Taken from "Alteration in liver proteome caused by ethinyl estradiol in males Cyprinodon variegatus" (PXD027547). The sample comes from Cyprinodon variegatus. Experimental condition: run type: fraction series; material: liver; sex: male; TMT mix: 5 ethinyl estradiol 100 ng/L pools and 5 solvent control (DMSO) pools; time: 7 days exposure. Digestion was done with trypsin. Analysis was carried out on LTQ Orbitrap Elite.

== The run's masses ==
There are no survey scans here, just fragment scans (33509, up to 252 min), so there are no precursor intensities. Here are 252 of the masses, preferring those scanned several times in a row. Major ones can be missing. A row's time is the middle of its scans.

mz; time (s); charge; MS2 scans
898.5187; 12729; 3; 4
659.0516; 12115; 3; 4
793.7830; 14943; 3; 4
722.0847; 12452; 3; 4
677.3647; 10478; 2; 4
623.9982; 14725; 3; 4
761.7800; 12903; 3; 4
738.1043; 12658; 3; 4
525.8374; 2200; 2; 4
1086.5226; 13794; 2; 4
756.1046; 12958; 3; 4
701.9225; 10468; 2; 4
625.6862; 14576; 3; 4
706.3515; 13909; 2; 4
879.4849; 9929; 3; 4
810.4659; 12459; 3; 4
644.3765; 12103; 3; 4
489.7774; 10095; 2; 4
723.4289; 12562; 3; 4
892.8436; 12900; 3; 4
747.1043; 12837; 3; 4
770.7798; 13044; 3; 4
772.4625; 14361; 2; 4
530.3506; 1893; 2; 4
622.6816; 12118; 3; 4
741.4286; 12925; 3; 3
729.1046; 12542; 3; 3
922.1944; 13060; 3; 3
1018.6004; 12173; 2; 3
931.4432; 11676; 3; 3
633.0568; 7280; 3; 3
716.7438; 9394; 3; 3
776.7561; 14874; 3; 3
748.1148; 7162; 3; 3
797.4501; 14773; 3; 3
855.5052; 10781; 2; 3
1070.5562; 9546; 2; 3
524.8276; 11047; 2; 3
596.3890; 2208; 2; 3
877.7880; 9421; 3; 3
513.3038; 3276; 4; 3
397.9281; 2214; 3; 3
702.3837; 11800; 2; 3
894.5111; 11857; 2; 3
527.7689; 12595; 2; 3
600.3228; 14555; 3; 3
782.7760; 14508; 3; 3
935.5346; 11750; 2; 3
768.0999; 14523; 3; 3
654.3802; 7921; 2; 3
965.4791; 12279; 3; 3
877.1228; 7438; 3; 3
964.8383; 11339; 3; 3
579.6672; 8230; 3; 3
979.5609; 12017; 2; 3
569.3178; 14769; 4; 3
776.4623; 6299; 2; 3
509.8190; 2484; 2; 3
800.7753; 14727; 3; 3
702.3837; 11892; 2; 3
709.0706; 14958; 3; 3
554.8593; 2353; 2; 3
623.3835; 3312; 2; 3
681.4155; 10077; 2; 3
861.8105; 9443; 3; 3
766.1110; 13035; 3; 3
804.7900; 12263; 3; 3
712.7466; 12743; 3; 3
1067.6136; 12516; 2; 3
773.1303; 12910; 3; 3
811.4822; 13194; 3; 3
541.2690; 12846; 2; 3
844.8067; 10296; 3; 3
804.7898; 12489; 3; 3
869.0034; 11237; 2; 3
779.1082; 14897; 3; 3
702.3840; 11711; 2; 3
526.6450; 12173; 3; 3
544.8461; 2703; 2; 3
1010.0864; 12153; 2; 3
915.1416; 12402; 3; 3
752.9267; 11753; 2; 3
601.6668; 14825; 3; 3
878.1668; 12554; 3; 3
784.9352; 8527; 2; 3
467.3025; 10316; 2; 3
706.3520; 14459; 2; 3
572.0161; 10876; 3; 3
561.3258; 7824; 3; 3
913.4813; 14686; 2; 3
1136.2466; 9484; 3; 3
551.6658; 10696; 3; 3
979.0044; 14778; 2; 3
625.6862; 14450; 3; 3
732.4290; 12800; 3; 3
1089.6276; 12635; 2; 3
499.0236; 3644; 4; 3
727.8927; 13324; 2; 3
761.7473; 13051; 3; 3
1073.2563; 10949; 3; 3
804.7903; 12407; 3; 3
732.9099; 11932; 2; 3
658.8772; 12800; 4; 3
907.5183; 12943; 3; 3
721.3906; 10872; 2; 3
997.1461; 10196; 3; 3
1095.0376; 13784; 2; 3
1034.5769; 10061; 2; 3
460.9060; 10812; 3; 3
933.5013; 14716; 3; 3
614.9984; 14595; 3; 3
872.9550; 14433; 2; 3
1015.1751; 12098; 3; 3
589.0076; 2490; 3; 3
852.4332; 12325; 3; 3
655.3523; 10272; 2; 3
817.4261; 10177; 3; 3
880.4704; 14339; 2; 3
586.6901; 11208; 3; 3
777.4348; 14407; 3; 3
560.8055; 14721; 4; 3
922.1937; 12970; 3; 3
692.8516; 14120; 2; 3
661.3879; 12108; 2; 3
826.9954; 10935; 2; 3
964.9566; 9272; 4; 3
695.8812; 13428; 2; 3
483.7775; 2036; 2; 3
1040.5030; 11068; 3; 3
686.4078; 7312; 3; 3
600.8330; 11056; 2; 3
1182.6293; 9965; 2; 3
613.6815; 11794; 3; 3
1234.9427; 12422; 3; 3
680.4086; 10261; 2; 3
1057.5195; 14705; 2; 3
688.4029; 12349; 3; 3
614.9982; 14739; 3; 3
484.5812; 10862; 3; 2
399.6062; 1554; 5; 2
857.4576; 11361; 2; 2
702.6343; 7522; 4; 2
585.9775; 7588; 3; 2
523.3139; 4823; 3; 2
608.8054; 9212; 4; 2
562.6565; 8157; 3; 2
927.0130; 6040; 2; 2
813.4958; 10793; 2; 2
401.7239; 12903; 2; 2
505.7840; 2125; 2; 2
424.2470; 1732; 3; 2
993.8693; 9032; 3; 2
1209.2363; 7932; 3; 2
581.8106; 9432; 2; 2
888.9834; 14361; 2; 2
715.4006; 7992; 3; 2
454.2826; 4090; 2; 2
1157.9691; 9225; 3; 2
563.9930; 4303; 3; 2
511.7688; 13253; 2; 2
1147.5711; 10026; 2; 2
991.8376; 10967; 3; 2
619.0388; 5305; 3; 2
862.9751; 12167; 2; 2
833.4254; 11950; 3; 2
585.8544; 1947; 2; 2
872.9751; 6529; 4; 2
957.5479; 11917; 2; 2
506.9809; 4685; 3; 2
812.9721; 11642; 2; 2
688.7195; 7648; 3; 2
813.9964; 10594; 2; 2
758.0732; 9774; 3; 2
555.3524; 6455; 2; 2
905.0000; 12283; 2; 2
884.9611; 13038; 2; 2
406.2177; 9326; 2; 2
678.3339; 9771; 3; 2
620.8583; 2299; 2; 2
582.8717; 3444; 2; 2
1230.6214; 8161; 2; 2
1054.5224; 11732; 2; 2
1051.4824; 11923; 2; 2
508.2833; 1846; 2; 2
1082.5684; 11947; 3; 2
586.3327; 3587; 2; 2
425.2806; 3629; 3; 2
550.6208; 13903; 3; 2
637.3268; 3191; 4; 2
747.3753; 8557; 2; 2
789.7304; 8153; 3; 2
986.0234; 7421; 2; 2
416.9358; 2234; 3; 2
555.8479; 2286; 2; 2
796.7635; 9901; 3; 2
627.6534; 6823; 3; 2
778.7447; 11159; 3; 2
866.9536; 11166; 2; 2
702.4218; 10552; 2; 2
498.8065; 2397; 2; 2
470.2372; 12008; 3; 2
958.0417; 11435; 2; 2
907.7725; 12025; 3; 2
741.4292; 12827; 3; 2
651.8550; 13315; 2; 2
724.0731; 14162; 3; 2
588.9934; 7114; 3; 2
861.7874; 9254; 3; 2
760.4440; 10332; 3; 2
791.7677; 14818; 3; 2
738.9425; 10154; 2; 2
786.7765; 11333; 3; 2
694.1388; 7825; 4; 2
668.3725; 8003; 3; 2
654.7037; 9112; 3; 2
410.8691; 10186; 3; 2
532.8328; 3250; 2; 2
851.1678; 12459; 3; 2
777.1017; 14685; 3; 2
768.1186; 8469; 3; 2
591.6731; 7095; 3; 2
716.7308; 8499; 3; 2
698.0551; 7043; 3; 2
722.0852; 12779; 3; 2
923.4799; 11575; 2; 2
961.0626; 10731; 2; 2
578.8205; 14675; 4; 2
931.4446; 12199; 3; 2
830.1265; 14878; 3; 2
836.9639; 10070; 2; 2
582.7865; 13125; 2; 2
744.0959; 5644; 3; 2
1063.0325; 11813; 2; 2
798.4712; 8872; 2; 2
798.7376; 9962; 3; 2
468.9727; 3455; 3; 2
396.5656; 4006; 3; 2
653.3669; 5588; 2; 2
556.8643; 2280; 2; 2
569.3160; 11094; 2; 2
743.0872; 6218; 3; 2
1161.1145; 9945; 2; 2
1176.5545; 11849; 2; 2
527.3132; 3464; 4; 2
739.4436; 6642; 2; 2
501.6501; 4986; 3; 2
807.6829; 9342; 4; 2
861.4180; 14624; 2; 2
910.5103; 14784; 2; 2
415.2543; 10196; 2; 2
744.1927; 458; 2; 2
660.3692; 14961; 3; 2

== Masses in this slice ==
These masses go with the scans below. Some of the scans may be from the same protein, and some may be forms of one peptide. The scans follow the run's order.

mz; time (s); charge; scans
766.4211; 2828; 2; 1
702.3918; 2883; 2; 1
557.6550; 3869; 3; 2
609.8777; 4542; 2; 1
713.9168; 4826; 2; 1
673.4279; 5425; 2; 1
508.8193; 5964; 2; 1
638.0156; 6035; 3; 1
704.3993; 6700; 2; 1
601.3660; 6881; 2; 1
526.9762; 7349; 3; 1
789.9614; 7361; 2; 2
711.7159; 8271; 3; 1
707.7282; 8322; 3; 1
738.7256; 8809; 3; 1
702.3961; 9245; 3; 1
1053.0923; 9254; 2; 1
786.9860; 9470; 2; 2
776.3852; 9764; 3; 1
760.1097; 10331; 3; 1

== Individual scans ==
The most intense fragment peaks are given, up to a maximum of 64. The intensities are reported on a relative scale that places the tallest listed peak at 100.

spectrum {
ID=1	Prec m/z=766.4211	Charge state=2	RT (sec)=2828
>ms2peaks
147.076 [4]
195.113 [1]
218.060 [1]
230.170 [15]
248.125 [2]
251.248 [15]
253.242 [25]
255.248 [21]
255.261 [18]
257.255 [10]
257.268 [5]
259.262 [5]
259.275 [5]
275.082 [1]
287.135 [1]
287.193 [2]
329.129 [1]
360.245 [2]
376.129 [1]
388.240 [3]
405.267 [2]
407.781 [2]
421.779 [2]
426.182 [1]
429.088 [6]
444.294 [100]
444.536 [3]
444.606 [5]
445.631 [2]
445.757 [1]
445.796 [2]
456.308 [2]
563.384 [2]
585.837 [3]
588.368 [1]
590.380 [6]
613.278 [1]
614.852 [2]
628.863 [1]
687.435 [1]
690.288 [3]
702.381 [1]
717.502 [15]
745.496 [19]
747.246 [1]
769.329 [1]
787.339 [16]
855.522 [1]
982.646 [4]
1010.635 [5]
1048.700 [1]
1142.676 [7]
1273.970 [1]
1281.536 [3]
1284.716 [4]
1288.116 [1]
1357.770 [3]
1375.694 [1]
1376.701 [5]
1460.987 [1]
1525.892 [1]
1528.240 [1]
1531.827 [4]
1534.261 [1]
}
Plausible peptides:
  [+229.1629]-GTK[+229.1629]PPAC[+57.0215]GGTQ: 0.99
From: Gamma-interferon-inducible lysosomal thiol reductase (A0A3Q2FJI5)
Annotation: {"147.08": "y1", "230.17": "tag ion", "248.13": "y2", "275.08": "internal C[+57.0215]GG", "287.14": "y3-18", "287.19": "b1", "329.13": "internal PAC[+57.0215]", "360.25": "a2", "376.13": "internal C[+57.0215]GGT", "388.24": "b2", "426.18": "internal PPAC[+57.0215]", "585.84": "b7^2+", "690.29": "y7", "717.50": "a3", "745.50": "b3", "769.33": "y8-18", "787.34": "y8", "982.65": "a6", "1010.64": "b6", "1284.72": "b9", "1531.83": "parent"}

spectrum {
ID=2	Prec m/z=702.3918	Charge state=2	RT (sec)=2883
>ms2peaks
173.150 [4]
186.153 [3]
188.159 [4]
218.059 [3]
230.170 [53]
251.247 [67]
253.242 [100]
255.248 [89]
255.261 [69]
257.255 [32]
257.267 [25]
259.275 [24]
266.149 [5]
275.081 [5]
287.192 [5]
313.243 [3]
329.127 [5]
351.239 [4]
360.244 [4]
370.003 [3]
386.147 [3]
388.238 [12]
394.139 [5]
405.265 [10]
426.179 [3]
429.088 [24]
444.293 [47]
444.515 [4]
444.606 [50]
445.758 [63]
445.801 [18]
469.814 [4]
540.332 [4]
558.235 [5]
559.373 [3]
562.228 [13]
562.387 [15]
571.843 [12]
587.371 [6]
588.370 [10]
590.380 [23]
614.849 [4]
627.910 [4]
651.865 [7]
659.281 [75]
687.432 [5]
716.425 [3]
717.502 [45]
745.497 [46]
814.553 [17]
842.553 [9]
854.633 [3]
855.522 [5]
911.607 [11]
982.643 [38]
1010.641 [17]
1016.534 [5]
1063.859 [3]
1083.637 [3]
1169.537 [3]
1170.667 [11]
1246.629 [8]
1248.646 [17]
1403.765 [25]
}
Relative to scan 1, the neutral mass is about 128.06 Da lighter. Shared peaks include that scan's b1, b2, b3 and b6. Shifted by that mass: scan 1's y7 to 562.23 (y6 here), y8 to 659.28 (y7 here).
Plausible peptides:
  [+229.1629]-GTK[+229.1629]PPAC[+57.0215]GGT: 0.99
From: Gamma-interferon-inducible lysosomal thiol reductase (A0A3Q2FJI5)
Annotation: {"230.17": "tag ion", "266.15": "internal PPA", "275.08": "internal C[+57.0215]GG", "287.19": "b1", "329.13": "internal PAC[+57.0215]", "360.24": "a2", "386.15": "internal PAC[+57.0215]G", "388.24": "b2", "394.14": "y4", "426.18": "internal PPAC[+57.0215]", "562.23": "y6", "659.28": "y7", "717.50": "a3", "745.50": "b3", "814.55": "a4", "842.55": "b4", "982.64": "a6", "1010.64": "b6", "1016.53": "y8", "1170.67": "b7", "1403.77": "parent"}

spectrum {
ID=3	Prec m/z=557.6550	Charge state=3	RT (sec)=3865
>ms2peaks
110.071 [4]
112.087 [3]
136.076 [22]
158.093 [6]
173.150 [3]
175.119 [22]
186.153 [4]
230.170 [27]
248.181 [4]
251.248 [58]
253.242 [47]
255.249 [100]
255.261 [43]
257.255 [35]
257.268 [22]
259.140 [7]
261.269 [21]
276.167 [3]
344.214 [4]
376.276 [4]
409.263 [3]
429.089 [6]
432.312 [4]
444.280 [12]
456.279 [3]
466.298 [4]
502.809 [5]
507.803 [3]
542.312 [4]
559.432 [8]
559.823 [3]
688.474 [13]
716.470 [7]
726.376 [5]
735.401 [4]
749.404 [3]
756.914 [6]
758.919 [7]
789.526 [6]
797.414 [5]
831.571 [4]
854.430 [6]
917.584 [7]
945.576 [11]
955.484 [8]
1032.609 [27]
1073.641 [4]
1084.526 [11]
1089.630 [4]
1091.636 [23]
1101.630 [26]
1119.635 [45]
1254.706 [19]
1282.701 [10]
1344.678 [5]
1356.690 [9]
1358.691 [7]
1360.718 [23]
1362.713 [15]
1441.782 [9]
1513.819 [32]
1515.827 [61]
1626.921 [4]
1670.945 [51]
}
Plausible peptides:
  [+229.1629]-K[+229.1629]ETGASSYLTR: 0.99
From: Tripeptidyl-peptidase 2 (A0A3Q2E5U4)
Annotation: {"112.09": "immonium R-17", "136.08": "immonium Y", "158.09": "y1-17", "175.12": "y1", "230.17": "tag ion", "259.14": "y2-17", "276.17": "y2", "409.26": "b3^2+", "507.80": "b6-18^2+", "559.43": "a1", "688.47": "a2", "716.47": "b2", "726.38": "y6", "789.53": "a3", "797.41": "y7", "854.43": "y8", "917.58": "a5", "945.58": "b5", "955.48": "y9", "1032.61": "b6", "1084.53": "y10", "1101.63": "b7-18", "1119.64": "b7", "1254.71": "a8", "1282.70": "b8", "1670.95": "parent"}

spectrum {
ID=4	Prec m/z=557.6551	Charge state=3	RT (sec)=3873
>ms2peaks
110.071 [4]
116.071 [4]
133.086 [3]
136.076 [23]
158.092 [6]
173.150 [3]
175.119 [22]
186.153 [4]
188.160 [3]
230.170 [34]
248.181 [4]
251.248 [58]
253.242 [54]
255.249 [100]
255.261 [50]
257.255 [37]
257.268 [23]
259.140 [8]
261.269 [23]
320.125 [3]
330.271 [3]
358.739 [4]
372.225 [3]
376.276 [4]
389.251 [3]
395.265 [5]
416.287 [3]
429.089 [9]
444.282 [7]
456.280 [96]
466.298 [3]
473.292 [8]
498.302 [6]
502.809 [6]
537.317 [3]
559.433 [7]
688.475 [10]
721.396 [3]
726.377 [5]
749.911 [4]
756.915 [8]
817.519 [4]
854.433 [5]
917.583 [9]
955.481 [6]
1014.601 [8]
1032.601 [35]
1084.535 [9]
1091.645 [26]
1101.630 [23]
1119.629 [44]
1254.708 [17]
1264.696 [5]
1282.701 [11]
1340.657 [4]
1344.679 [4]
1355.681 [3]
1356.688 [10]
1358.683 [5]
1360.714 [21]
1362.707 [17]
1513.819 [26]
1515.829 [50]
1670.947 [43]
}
The same precursor as scan 3 and at about the same time. Shared peaks include scan 3's b6, b7, b8, y1, y6, y8, y9 and y10.
Plausible peptides:
  [+229.1629]-K[+229.1629]ETGASSYLTR: 0.99
From: Tripeptidyl-peptidase 2 (A0A3Q2E5U4)
Annotation: {"136.08": "immonium Y", "158.09": "y1-17", "175.12": "y1", "230.17": "tag ion", "259.14": "y2-17", "358.74": "b2^2+", "372.23": "y3-17", "389.25": "y3", "473.29": "b5^2+", "559.43": "a1", "688.48": "a2", "726.38": "y6", "817.52": "b3", "854.43": "y8", "955.48": "y9", "1014.60": "b6-18", "1032.60": "b6", "1084.54": "y10", "1091.65": "a7", "1101.63": "b7-18", "1119.63": "b7", "1254.71": "a8", "1264.70": "b8-18", "1282.70": "b8", "1670.95": "parent"}

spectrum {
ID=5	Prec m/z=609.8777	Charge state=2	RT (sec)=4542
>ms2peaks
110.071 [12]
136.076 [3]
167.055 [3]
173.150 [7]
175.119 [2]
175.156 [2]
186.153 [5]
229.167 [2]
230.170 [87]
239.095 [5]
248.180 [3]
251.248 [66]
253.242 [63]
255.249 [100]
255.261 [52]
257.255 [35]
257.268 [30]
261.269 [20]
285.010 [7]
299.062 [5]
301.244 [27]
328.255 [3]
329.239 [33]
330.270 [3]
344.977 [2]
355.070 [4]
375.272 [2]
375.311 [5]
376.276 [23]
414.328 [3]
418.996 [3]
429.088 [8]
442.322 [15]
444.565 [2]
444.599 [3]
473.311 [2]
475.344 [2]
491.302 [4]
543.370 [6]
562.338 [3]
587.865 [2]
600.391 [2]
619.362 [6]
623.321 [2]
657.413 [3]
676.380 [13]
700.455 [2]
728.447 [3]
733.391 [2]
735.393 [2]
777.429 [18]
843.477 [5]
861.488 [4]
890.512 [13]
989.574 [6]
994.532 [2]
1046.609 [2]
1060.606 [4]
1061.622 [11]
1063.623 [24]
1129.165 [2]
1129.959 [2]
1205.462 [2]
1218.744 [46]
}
Plausible peptides:
  [+229.1629]-VLTGGADK[+229.1629]: 0.99
From: Pre-mRNA-processing factor 19 (A0A3Q2CVW4)
Annotation: {"230.17": "tag ion", "301.24": "a1", "329.24": "b1", "376.28": "y1", "414.33": "a2", "442.32": "b2", "491.30": "y2", "543.37": "b3", "562.34": "y3", "600.39": "b4", "619.36": "y4", "657.41": "b5", "676.38": "y5", "700.46": "a6", "728.45": "b6", "777.43": "y6", "843.48": "b7", "890.51": "y7", "1218.74": "parent"}

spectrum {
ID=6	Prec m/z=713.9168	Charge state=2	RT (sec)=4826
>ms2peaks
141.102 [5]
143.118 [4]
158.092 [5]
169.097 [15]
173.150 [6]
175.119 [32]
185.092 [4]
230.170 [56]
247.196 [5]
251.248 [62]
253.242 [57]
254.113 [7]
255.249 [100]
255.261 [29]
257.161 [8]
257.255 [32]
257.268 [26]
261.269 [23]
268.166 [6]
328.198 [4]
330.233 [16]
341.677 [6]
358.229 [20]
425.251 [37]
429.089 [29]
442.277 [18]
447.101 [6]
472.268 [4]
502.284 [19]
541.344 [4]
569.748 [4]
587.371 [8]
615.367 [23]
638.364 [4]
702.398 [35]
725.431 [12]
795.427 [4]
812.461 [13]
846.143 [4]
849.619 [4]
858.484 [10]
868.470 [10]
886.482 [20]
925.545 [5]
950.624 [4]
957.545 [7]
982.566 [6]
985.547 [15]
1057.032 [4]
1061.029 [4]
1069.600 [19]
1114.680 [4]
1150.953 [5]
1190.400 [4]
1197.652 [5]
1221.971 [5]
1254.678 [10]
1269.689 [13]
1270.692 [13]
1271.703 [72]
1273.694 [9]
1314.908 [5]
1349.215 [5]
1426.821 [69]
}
Plausible peptides:
  [+229.1629]-QSGISPSVPAVR: 0.99
From: Tripeptidyl-peptidase 2 (A0A3Q2E5U4)
Annotation: {"158.09": "y1-17", "175.12": "y1", "230.17": "tag ion", "257.16": "y2-17", "268.17": "internal VPA", "328.20": "y3-17", "330.23": "a1", "358.23": "b1", "425.25": "y4-17", "442.28": "y4", "502.28": "b3", "541.34": "y5", "587.37": "a4", "615.37": "b4", "702.40": "b5", "725.43": "y7", "812.46": "y8", "858.48": "a7", "868.47": "b7-18", "886.48": "b7", "925.55": "y9", "982.57": "y10", "985.55": "b8", "1069.60": "y11", "1426.82": "parent"}

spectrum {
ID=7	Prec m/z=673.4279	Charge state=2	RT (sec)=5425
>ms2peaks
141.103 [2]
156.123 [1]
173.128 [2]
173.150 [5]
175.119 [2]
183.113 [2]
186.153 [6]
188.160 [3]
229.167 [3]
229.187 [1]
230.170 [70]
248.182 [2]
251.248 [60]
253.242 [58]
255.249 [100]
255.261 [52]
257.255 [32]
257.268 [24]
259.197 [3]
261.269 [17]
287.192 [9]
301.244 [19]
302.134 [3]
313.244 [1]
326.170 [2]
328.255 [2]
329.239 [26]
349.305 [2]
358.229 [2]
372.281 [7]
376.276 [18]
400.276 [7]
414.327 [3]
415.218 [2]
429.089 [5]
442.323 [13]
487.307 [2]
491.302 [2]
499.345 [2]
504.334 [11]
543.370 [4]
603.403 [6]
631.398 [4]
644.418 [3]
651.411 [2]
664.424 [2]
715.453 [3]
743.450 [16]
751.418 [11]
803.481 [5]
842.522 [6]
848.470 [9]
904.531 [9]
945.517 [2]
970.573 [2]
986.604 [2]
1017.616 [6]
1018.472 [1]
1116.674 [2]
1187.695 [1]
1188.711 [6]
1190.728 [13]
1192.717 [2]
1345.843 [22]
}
Plausible peptides:
  [+229.1629]-VITEAVQK[+229.1629]: 0.99
From: Tripeptidyl-peptidase 2 (A0A3Q2E5U4)
Annotation: {"230.17": "tag ion", "301.24": "a1", "302.13": "internal TEA", "329.24": "b1", "376.28": "y1", "414.33": "a2", "415.22": "internal ITEA", "442.32": "b2", "487.31": "y2-17", "504.33": "y2", "543.37": "b3", "603.40": "y3", "664.42": "parent-18^2+", "715.45": "a5", "743.45": "b5", "803.48": "y5", "842.52": "b6", "904.53": "y6", "970.57": "b7", "1017.62": "y7", "1345.84": "parent"}

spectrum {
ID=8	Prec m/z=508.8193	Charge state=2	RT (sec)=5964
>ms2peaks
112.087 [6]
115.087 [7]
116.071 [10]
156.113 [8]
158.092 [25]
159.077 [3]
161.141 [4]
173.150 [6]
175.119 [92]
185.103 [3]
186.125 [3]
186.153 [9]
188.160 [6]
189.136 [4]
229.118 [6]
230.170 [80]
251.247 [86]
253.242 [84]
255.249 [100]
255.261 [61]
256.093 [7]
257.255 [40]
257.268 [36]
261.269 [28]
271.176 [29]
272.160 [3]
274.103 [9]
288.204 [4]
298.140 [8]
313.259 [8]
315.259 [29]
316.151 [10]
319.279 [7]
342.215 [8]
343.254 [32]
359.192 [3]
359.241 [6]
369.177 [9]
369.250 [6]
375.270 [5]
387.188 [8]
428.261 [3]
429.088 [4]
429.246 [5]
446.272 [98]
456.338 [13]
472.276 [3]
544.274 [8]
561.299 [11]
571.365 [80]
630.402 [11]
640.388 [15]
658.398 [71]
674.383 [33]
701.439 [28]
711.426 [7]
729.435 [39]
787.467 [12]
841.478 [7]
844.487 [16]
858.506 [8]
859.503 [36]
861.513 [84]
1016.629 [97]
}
Plausible peptides:
  [+229.1629]-ILDSALR: 0.95
From: Cytochrome c oxidase subunit 5A, mitochondrial (A0A3Q2C6Y1)
Annotation: {"112.09": "immonium R-17", "158.09": "y1-17", "175.12": "y1", "230.17": "tag ion", "256.09": "internal DSA-18", "271.18": "y2-17", "272.16": "internal SAL", "274.10": "internal DSA", "288.20": "y2", "298.14": "internal LDS-18", "315.26": "a1", "316.15": "internal LDS", "342.22": "y3-17", "343.25": "b1", "359.24": "y3", "387.19": "internal LDSA", "428.26": "y4-18", "429.25": "y4-17", "446.27": "y4", "456.34": "b2", "544.27": "y5-17", "561.30": "y5", "571.37": "b3", "630.40": "a4", "640.39": "b4-18", "658.40": "b4", "674.38": "y6", "701.44": "a5", "711.43": "b5-18", "729.44": "b5", "1016.63": "parent"}

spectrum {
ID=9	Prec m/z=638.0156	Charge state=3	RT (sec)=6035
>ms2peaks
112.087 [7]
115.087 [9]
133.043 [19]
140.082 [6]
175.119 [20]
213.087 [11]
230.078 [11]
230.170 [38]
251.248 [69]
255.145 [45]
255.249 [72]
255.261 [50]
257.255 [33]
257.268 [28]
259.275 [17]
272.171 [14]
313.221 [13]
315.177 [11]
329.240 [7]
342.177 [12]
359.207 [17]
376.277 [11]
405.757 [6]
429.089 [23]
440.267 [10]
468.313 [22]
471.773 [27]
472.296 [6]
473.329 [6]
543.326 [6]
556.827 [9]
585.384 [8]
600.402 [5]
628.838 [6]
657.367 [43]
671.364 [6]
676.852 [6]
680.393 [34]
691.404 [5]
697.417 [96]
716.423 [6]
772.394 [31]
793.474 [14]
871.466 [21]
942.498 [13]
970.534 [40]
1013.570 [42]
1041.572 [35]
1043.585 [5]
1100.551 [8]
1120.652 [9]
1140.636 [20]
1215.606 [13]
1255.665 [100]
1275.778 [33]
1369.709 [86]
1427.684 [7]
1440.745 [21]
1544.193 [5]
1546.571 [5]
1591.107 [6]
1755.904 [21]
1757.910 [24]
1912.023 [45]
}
Plausible peptides:
  [+229.1629]-VRPDLC[+57.0215]AVDNAISPR: 0.99
From: 2-amino-3-carboxymuconate-6-semialdehyde decarboxylase (A0A3Q2EHB3)
Annotation: {"112.09": "immonium R-17", "133.04": "immonium C(cam)", "175.12": "y1", "213.09": "internal PD", "230.08": "internal DN", "230.17": "tag ion", "255.15": "y2-17", "272.17": "y2", "329.24": "b1", "342.18": "y3-17", "359.21": "y3", "405.76": "b5^2+", "468.31": "b2-17", "543.33": "y5", "657.37": "y6", "676.85": "b10-17^2+", "680.39": "b4-17", "697.42": "b4", "772.39": "y7", "793.47": "b5-17", "871.47": "y8", "942.50": "y9", "970.53": "b6", "1013.57": "a7", "1041.57": "b7", "1140.64": "b8", "1215.61": "y11", "1255.67": "b9", "1369.71": "b10", "1427.68": "y13", "1440.75": "b11", "1912.02": "parent"}

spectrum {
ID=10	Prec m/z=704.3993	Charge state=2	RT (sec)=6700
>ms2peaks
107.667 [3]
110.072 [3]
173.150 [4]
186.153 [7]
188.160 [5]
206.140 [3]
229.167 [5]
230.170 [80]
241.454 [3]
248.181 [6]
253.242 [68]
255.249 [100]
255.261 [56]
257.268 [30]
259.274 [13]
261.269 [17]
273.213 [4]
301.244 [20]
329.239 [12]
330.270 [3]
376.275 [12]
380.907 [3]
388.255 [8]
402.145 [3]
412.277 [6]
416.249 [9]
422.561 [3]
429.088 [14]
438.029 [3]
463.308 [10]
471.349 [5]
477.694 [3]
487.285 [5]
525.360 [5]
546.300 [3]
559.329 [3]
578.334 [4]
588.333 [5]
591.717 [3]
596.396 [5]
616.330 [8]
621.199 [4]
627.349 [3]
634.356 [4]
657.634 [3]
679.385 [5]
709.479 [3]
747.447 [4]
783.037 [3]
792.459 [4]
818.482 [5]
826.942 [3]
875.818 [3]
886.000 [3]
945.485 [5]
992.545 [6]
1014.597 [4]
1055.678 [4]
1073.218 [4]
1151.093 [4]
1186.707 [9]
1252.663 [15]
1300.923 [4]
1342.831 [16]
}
Plausible peptides:
  [+229.1629]-WAELTDSK[+229.1629]: 0.90
From: Tripeptidyl-peptidase 2 (A0A3Q2E5U4)
Annotation: {"230.17": "tag ion", "376.28": "y1", "388.26": "a1", "416.25": "b1", "463.31": "y2", "487.29": "b2", "578.33": "y3", "588.33": "a3", "616.33": "b3", "679.39": "y4", "792.46": "y5", "945.49": "b6", "992.55": "y7"}

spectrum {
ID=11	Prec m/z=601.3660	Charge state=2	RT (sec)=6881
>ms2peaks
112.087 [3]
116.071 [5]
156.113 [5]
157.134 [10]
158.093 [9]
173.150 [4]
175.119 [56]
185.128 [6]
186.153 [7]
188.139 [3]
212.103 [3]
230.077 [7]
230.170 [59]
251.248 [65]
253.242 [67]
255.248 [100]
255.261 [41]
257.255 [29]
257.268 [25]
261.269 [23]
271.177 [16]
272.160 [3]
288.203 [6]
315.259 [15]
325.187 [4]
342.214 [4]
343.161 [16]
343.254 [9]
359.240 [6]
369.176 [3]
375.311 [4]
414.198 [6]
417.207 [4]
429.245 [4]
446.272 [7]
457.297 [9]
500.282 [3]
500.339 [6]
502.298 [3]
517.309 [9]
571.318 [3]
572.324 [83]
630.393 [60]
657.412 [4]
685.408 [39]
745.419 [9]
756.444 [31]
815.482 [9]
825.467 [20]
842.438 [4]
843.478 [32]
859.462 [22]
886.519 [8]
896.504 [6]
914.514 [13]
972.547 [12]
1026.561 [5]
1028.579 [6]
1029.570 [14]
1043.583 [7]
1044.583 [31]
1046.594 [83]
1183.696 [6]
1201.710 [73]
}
Plausible peptides:
  [+229.1629]-LNDLASAIR: 0.90
From: Cytochrome c oxidase subunit 5A, mitochondrial (A0A3Q2C6Y1)
Annotation: {"112.09": "immonium R-17", "158.09": "y1-17", "175.12": "y1", "230.17": "tag ion", "271.18": "y2-17", "272.16": "internal LAS", "288.20": "y2", "315.26": "a1", "342.21": "y3-17", "343.16": "internal NDL", "343.25": "b1", "359.24": "y3", "414.20": "internal NDLA", "429.25": "y4-17", "446.27": "y4", "457.30": "b2", "500.28": "y5-17", "517.31": "y5", "572.32": "b3", "630.39": "y6", "657.41": "a4", "685.41": "b4", "745.42": "y7", "756.44": "b5", "815.48": "a6", "825.47": "b6-18", "842.44": "y8-17", "843.48": "b6", "859.46": "y8", "886.52": "a7", "896.50": "b7-18", "914.51": "b7", "1201.71": "parent"}

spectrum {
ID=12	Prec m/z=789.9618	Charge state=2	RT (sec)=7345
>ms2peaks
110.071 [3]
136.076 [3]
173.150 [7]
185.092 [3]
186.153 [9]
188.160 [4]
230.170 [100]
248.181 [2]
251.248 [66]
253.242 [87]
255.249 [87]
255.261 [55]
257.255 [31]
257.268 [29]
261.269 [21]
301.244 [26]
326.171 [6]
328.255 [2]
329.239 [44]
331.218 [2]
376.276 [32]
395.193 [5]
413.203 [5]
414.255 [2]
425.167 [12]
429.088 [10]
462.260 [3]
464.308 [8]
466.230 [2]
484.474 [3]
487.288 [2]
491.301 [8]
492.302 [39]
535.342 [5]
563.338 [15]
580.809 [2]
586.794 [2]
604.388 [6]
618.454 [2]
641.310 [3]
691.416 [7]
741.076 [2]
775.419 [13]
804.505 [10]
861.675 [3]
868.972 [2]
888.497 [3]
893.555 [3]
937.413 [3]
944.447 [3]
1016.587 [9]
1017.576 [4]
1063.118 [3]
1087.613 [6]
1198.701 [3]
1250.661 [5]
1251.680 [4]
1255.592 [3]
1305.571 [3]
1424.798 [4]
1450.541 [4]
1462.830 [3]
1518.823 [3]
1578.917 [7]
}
Plausible peptides:
  [+229.1629]-VYAPDLSIDK[+229.1629]: 0.99
From: Gamma-interferon-inducible lysosomal thiol reductase (A0A3Q2FJI5)
Annotation: {"136.08": "immonium Y", "230.17": "tag ion", "301.24": "a1", "326.17": "internal PDL", "329.24": "b1", "376.28": "y1", "413.20": "internal PDLS", "464.31": "a2", "491.30": "y2", "492.30": "b2", "535.34": "a3", "563.34": "b3", "604.39": "y3", "641.31": "internal PDLSID", "691.42": "y4", "775.42": "b5", "804.51": "y5", "888.50": "b6", "1016.59": "y7", "1087.61": "y8", "1250.66": "y9", "1578.92": "parent"}

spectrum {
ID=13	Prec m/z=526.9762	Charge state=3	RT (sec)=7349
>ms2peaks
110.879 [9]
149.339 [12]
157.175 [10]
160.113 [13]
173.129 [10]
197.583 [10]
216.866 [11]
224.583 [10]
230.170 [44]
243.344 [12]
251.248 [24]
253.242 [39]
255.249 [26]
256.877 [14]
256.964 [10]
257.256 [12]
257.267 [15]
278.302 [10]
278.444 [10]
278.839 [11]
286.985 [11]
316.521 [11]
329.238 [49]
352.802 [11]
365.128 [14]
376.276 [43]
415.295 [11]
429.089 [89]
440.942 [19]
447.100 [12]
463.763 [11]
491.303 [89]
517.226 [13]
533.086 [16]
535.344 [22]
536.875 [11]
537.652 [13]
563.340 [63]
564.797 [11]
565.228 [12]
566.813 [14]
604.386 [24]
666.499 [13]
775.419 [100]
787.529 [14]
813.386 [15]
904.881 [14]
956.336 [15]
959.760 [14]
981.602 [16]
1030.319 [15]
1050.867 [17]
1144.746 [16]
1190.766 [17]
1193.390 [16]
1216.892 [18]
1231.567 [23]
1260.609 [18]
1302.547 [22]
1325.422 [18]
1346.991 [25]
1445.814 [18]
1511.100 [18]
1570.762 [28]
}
Same neutral mass as scan 12, in a different charge state and at about the same time. The peaks in common include that scan's b1, b3, b5, y1, y2 and y3.
Plausible peptides:
  [+229.1629]-VYAPDLSIDK[+229.1629]: 0.99
From: Gamma-interferon-inducible lysosomal thiol reductase (A0A3Q2FJI5)
Annotation: {"230.17": "tag ion", "329.24": "b1", "376.28": "y1", "491.30": "y2", "535.34": "a3", "563.34": "b3", "604.39": "y3", "775.42": "b5"}

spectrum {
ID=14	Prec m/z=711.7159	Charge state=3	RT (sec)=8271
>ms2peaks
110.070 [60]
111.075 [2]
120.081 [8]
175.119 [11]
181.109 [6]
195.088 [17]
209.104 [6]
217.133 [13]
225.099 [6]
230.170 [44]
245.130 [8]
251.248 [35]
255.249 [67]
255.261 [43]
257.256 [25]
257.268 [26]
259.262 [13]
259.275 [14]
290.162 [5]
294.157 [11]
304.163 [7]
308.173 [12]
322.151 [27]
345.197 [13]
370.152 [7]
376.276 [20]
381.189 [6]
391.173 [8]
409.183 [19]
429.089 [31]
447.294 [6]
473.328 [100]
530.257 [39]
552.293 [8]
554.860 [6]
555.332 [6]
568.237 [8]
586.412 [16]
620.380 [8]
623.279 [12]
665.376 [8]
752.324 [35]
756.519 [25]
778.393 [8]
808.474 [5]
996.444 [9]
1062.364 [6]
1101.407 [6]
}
Plausible peptides:
  [+42.0106]-AAHSVDEPFPFHGLLPK[+229.1629]: 0.99
From: Tripeptidyl-peptidase 2 (A0A3Q2E5U4)
Annotation: {"110.07": "immonium H", "111.08": "immonium H isotope", "120.08": "immonium F", "181.11": "internal AH-28", "195.09": "internal HG", "209.10": "internal AH", "217.13": "internal PF-28", "225.10": "internal HS", "230.17": "tag ion", "245.13": "internal PF", "294.16": "a3", "308.17": "internal HGL", "322.15": "b3", "376.28": "y1", "381.19": "a4", "391.17": "b4-18", "409.18": "b4", "447.29": "y6^2+", "473.33": "y2", "552.29": "internal PFHGL", "586.41": "y3", "623.28": "b6", "665.38": "internal PFHGLL", "752.32": "b7", "756.52": "y5", "996.44": "b9"}

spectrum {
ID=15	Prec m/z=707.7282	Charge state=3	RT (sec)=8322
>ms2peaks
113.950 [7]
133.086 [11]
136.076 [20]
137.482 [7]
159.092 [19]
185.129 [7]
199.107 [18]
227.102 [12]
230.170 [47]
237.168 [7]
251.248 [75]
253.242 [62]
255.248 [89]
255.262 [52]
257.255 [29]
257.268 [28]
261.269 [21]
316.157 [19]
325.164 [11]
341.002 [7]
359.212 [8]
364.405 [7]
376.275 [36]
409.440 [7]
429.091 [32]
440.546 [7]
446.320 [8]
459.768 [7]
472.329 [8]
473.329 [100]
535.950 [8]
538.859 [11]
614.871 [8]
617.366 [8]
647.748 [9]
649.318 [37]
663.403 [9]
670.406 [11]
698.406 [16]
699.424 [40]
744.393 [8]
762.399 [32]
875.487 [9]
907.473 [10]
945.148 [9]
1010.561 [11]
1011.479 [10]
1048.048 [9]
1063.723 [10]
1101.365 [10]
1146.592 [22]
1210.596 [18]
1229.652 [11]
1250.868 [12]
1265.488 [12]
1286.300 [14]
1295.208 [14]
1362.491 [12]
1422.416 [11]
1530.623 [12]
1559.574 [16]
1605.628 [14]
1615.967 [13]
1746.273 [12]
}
Plausible peptides:
  [+229.1629]-GM[+15.9949]NTLIGYDLVPEPK[+229.1629]: 0.99
From: Cytochrome c oxidase subunit 5A, mitochondrial (A0A3Q2C6Y1)
Annotation: {"136.08": "immonium Y", "230.17": "tag ion", "237.17": "y2^2+", "376.28": "y1", "473.33": "y2", "649.32": "b4", "698.41": "b5-64", "699.42": "y4", "744.39": "b5-18", "762.40": "b5", "875.49": "b6", "1146.59": "b9-64", "1210.60": "b9", "1229.65": "y9-17"}

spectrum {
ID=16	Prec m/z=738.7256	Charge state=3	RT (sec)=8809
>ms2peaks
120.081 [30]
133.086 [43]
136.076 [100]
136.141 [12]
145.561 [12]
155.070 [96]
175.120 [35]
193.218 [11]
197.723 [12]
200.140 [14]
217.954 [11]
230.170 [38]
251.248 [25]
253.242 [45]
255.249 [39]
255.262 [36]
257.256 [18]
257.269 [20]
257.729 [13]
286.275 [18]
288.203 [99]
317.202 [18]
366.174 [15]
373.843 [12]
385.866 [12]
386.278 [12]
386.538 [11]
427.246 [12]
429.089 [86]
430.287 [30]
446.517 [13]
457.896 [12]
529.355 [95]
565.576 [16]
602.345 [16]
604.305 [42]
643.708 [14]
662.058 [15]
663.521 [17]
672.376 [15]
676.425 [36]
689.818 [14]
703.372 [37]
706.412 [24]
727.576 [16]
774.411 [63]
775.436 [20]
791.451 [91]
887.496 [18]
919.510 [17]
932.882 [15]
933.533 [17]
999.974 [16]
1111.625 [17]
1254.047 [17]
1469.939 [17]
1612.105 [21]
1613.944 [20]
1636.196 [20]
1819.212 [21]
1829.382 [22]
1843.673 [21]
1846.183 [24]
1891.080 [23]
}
Plausible peptides:
  [+229.1629]-SLVFDQSGTYLAVGGSDIR: 0.99
From: Pre-mRNA-processing factor 19 (A0A3Q2CVW4)
Annotation: {"120.08": "immonium F", "136.08": "immonium Y", "175.12": "y1", "230.17": "tag ion", "288.20": "y2", "317.20": "b1", "430.29": "b2", "529.36": "b3", "604.31": "y6", "676.43": "b4", "703.37": "y7", "774.41": "y8", "791.45": "b5", "887.50": "y9", "919.51": "b6"}

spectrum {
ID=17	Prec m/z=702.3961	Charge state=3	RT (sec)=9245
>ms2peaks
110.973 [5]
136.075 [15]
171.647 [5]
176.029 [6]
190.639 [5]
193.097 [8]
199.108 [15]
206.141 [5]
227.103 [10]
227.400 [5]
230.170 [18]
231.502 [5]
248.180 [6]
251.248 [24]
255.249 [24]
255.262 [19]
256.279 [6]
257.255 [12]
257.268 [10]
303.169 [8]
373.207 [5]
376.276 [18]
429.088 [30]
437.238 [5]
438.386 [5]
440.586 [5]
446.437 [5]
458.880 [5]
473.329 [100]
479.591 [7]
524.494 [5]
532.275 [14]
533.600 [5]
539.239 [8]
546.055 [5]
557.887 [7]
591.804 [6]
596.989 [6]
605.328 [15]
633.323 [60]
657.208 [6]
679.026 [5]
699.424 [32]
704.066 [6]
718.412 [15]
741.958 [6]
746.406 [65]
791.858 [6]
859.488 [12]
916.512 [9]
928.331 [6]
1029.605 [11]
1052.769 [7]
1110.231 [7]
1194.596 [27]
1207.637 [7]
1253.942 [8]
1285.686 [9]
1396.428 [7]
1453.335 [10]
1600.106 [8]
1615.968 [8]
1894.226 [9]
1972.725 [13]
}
Compared with scan 15, this peptide measures about 16.00 Da lighter. Recurring here: that scan's y1, y2 and y4. Moved by the same mass: that scan's b4 to 633.32, b5 to 746.41, b6 to 859.49, b9 to 1194.60.
Plausible peptides:
  [+229.1629]-GMNTLIGYDLVPEPK[+229.1629]: 0.99
From: Cytochrome c oxidase subunit 5A, mitochondrial (A0A3Q2C6Y1)
Annotation: {"136.08": "immonium Y", "199.11": "internal PE-28", "227.10": "internal PE", "230.17": "tag ion", "376.28": "y1", "473.33": "y2", "532.28": "b3", "605.33": "a4", "633.32": "b4", "699.42": "y4", "718.41": "a5", "746.41": "b5", "859.49": "b6", "916.51": "b7", "1194.60": "b9"}

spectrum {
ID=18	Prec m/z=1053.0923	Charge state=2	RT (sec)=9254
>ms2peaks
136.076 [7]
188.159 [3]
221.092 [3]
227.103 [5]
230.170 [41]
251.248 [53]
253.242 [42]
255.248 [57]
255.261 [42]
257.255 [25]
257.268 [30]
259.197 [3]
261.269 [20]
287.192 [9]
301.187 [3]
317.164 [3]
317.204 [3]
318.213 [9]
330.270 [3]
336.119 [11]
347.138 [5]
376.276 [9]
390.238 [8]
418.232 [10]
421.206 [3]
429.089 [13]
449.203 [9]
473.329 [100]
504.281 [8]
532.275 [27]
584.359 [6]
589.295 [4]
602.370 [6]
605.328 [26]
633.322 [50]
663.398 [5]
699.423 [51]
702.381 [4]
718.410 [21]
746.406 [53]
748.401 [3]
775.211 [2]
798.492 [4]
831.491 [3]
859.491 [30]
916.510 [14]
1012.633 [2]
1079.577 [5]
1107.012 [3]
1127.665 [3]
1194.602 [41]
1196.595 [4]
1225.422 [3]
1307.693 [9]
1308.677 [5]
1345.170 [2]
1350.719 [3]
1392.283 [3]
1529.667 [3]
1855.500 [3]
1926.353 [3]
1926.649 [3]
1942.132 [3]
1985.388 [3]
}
Same neutral mass as scan 17, at another charge and at about the same time. Shared peaks include scan 17's b4, b5, b6, b7, b9, y1, y2 and y4.
Plausible peptides:
  [+229.1629]-GMNTLIGYDLVPEPK[+229.1629]: 0.99
From: Cytochrome c oxidase subunit 5A, mitochondrial (A0A3Q2C6Y1)
Annotation: {"136.08": "immonium Y", "221.09": "internal GY", "227.10": "internal PE", "230.17": "tag ion", "259.20": "a1", "287.19": "b1", "336.12": "internal GYD", "347.14": "internal MNT", "376.28": "y1", "390.24": "a2", "418.23": "b2", "449.20": "internal IGYD", "473.33": "y2", "504.28": "a3", "532.28": "b3", "584.36": "y3-18", "602.37": "y3", "605.33": "a4", "633.32": "b4", "699.42": "y4", "718.41": "a5", "746.41": "b5", "798.49": "y5", "831.49": "a6", "859.49": "b6", "916.51": "b7", "1079.58": "b8", "1194.60": "b9", "1307.69": "b10"}

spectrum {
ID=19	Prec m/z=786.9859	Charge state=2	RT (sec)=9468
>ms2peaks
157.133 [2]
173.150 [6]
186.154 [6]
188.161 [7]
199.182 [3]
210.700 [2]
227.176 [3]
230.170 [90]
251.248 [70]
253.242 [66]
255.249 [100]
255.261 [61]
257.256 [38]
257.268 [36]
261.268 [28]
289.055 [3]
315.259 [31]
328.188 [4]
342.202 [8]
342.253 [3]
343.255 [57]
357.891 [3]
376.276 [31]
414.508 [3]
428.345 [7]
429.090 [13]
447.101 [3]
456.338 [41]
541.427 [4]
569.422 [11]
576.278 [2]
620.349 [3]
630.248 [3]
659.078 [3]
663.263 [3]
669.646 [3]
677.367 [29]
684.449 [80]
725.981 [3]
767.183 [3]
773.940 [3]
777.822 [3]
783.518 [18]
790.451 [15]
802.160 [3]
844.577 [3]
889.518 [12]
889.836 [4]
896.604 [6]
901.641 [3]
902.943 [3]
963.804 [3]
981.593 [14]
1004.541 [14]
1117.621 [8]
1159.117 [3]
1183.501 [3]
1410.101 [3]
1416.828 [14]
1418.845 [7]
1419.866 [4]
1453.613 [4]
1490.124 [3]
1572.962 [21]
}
Plausible peptides:
  [+229.1629]-LLIDVIGEDK[+229.1629]: 0.99
From: 2-amino-3-carboxymuconate-6-semialdehyde decarboxylase (A0A3Q2EHB3)
Annotation: {"230.17": "tag ion", "315.26": "a1", "328.19": "internal IDV", "342.20": "internal LID", "343.26": "b1", "376.28": "y1", "428.35": "a2", "456.34": "b2", "541.43": "a3", "569.42": "b3", "620.35": "y3", "677.37": "y4", "684.45": "b4", "783.52": "b5", "790.45": "y5", "889.52": "y6", "896.60": "b6", "1004.54": "y7", "1117.62": "y8", "1572.96": "parent"}

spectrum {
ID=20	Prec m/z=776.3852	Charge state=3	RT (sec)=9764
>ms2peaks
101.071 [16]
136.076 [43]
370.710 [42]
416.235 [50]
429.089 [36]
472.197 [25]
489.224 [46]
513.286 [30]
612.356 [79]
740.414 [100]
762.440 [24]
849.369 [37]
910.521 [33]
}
Plausible peptides:
  [+229.1629]-ADPVQVALYYESLC[+57.0215]PGC[+57.0215]R: 0.90
From: Gamma-interferon-inducible lysosomal thiol reductase (A0A3Q2FJI5)
Annotation: {"101.07": "immonium Q", "136.08": "immonium Y", "416.24": "b2", "472.20": "y4-17", "489.22": "y4", "513.29": "b3", "612.36": "b4", "740.41": "b5", "849.37": "y7", "910.52": "b7"}

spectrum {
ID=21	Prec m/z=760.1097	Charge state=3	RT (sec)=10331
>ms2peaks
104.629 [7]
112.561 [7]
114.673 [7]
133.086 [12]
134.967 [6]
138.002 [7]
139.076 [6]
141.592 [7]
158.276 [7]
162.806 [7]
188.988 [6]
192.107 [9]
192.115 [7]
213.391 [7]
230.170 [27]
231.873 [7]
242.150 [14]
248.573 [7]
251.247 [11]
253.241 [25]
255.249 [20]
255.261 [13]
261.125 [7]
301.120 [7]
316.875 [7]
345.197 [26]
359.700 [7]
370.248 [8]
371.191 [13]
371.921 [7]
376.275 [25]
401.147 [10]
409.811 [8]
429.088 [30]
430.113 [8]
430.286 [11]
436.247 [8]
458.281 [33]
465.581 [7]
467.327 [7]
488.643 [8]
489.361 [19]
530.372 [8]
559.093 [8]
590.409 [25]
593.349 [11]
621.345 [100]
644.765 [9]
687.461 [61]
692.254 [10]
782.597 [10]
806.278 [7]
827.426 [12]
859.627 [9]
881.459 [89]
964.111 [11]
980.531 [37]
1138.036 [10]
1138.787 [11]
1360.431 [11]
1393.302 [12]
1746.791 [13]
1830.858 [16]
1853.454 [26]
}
Plausible peptides:
  [+229.1629]-DIYPYVIQELQPTLK[+229.1629]: 0.99
From: a variant or close relative of Cytochrome c oxidase subunit 5A, mitochondrial (A0A3Q2C6Y1)
Annotation: {"230.17": "tag ion", "242.15": "internal IQ", "261.13": "internal YP", "345.20": "b1", "371.19": "internal IQE", "376.28": "y1", "430.29": "a2", "458.28": "b2", "489.36": "y2", "590.41": "y3", "593.35": "y8^2+", "621.35": "b3", "687.46": "y4", "881.46": "b5", "980.53": "b6"}

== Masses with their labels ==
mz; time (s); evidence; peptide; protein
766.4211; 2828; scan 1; [+229.1629]-GTK[+229.1629]PPAC[+57.0215]GGTQ; Gamma-interferon-inducible lysosomal thiol reductase (A0A3Q2FJI5)
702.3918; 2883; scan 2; [+229.1629]-GTK[+229.1629]PPAC[+57.0215]GGT; Gamma-interferon-inducible lysosomal thiol reductase (A0A3Q2FJI5)
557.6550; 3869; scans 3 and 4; [+229.1629]-K[+229.1629]ETGASSYLTR; Tripeptidyl-peptidase 2 (A0A3Q2E5U4)
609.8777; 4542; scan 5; [+229.1629]-VLTGGADK[+229.1629]; Pre-mRNA-processing factor 19 (A0A3Q2CVW4)
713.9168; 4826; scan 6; [+229.1629]-QSGISPSVPAVR; Tripeptidyl-peptidase 2 (A0A3Q2E5U4)
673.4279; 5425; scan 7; [+229.1629]-VITEAVQK[+229.1629]; Tripeptidyl-peptidase 2 (A0A3Q2E5U4)
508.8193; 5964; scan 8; [+229.1629]-ILDSALR; Cytochrome c oxidase subunit 5A, mitochondrial (A0A3Q2C6Y1)
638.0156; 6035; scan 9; [+229.1629]-VRPDLC[+57.0215]AVDNAISPR; 2-amino-3-carboxymuconate-6-semialdehyde decarboxylase (A0A3Q2EHB3)
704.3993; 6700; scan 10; [+229.1629]-WAELTDSK[+229.1629]; Tripeptidyl-peptidase 2 (A0A3Q2E5U4)
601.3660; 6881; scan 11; [+229.1629]-LNDLASAIR; Cytochrome c oxidase subunit 5A, mitochondrial (A0A3Q2C6Y1)
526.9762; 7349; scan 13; [+229.1629]-VYAPDLSIDK[+229.1629]; Gamma-interferon-inducible lysosomal thiol reductase (A0A3Q2FJI5)
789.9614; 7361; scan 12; [+229.1629]-VYAPDLSIDK[+229.1629]; Gamma-interferon-inducible lysosomal thiol reductase (A0A3Q2FJI5)
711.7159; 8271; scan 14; [+42.0106]-AAHSVDEPFPFHGLLPK[+229.1629]; Tripeptidyl-peptidase 2 (A0A3Q2E5U4)
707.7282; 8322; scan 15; [+229.1629]-GM[+15.9949]NTLIGYDLVPEPK[+229.1629]; Cytochrome c oxidase subunit 5A, mitochondrial (A0A3Q2C6Y1)
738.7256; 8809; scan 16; [+229.1629]-SLVFDQSGTYLAVGGSDIR; Pre-mRNA-processing factor 19 (A0A3Q2CVW4)
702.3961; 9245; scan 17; [+229.1629]-GMNTLIGYDLVPEPK[+229.1629]; Cytochrome c oxidase subunit 5A, mitochondrial (A0A3Q2C6Y1)
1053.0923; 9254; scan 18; [+229.1629]-GMNTLIGYDLVPEPK[+229.1629]; Cytochrome c oxidase subunit 5A, mitochondrial (A0A3Q2C6Y1)
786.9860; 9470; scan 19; [+229.1629]-LLIDVIGEDK[+229.1629]; 2-amino-3-carboxymuconate-6-semialdehyde decarboxylase (A0A3Q2EHB3)
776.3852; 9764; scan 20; [+229.1629]-ADPVQVALYYESLC[+57.0215]PGC[+57.0215]R; Gamma-interferon-inducible lysosomal thiol reductase (A0A3Q2FJI5)
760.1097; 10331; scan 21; [+229.1629]-DIYPYVIQELQPTLK[+229.1629]; a variant or close relative of Cytochrome c oxidase subunit 5A, mitochondrial (A0A3Q2C6Y1)

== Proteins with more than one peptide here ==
- Scans 1, 2, 12, 13 and 20: 4 peptides of Gamma-interferon-inducible lysosomal thiol reductase (A0A3Q2FJI5). These scans cover residues 61-78, 146-155 and 217-227 of its 238 residues.
- Scans 3, 4, 6, 7, 10 and 14: 5 peptides of Tripeptidyl-peptidase 2 (A0A3Q2E5U4). These scans cover residues 2-29, 344-351, 468-479 and 1203-1210 of its 1279 residues.
- Scans 5 and 16: 2 peptides of Pre-mRNA-processing factor 19 (A0A3Q2CVW4). These scans cover residues 238-245 and 441-459 of its 505 residues.
- Scans 8, 11, 15, 17, 18 and 21: 4 peptides of Cytochrome c oxidase subunit 5A, mitochondrial (A0A3Q2C6Y1) or of its close relatives.
- Scans 9 and 19: 2 peptides of 2-amino-3-carboxymuconate-6-semialdehyde decarboxylase (A0A3Q2EHB3). These scans cover residues 242-256 and 276-285 of its 336 residues.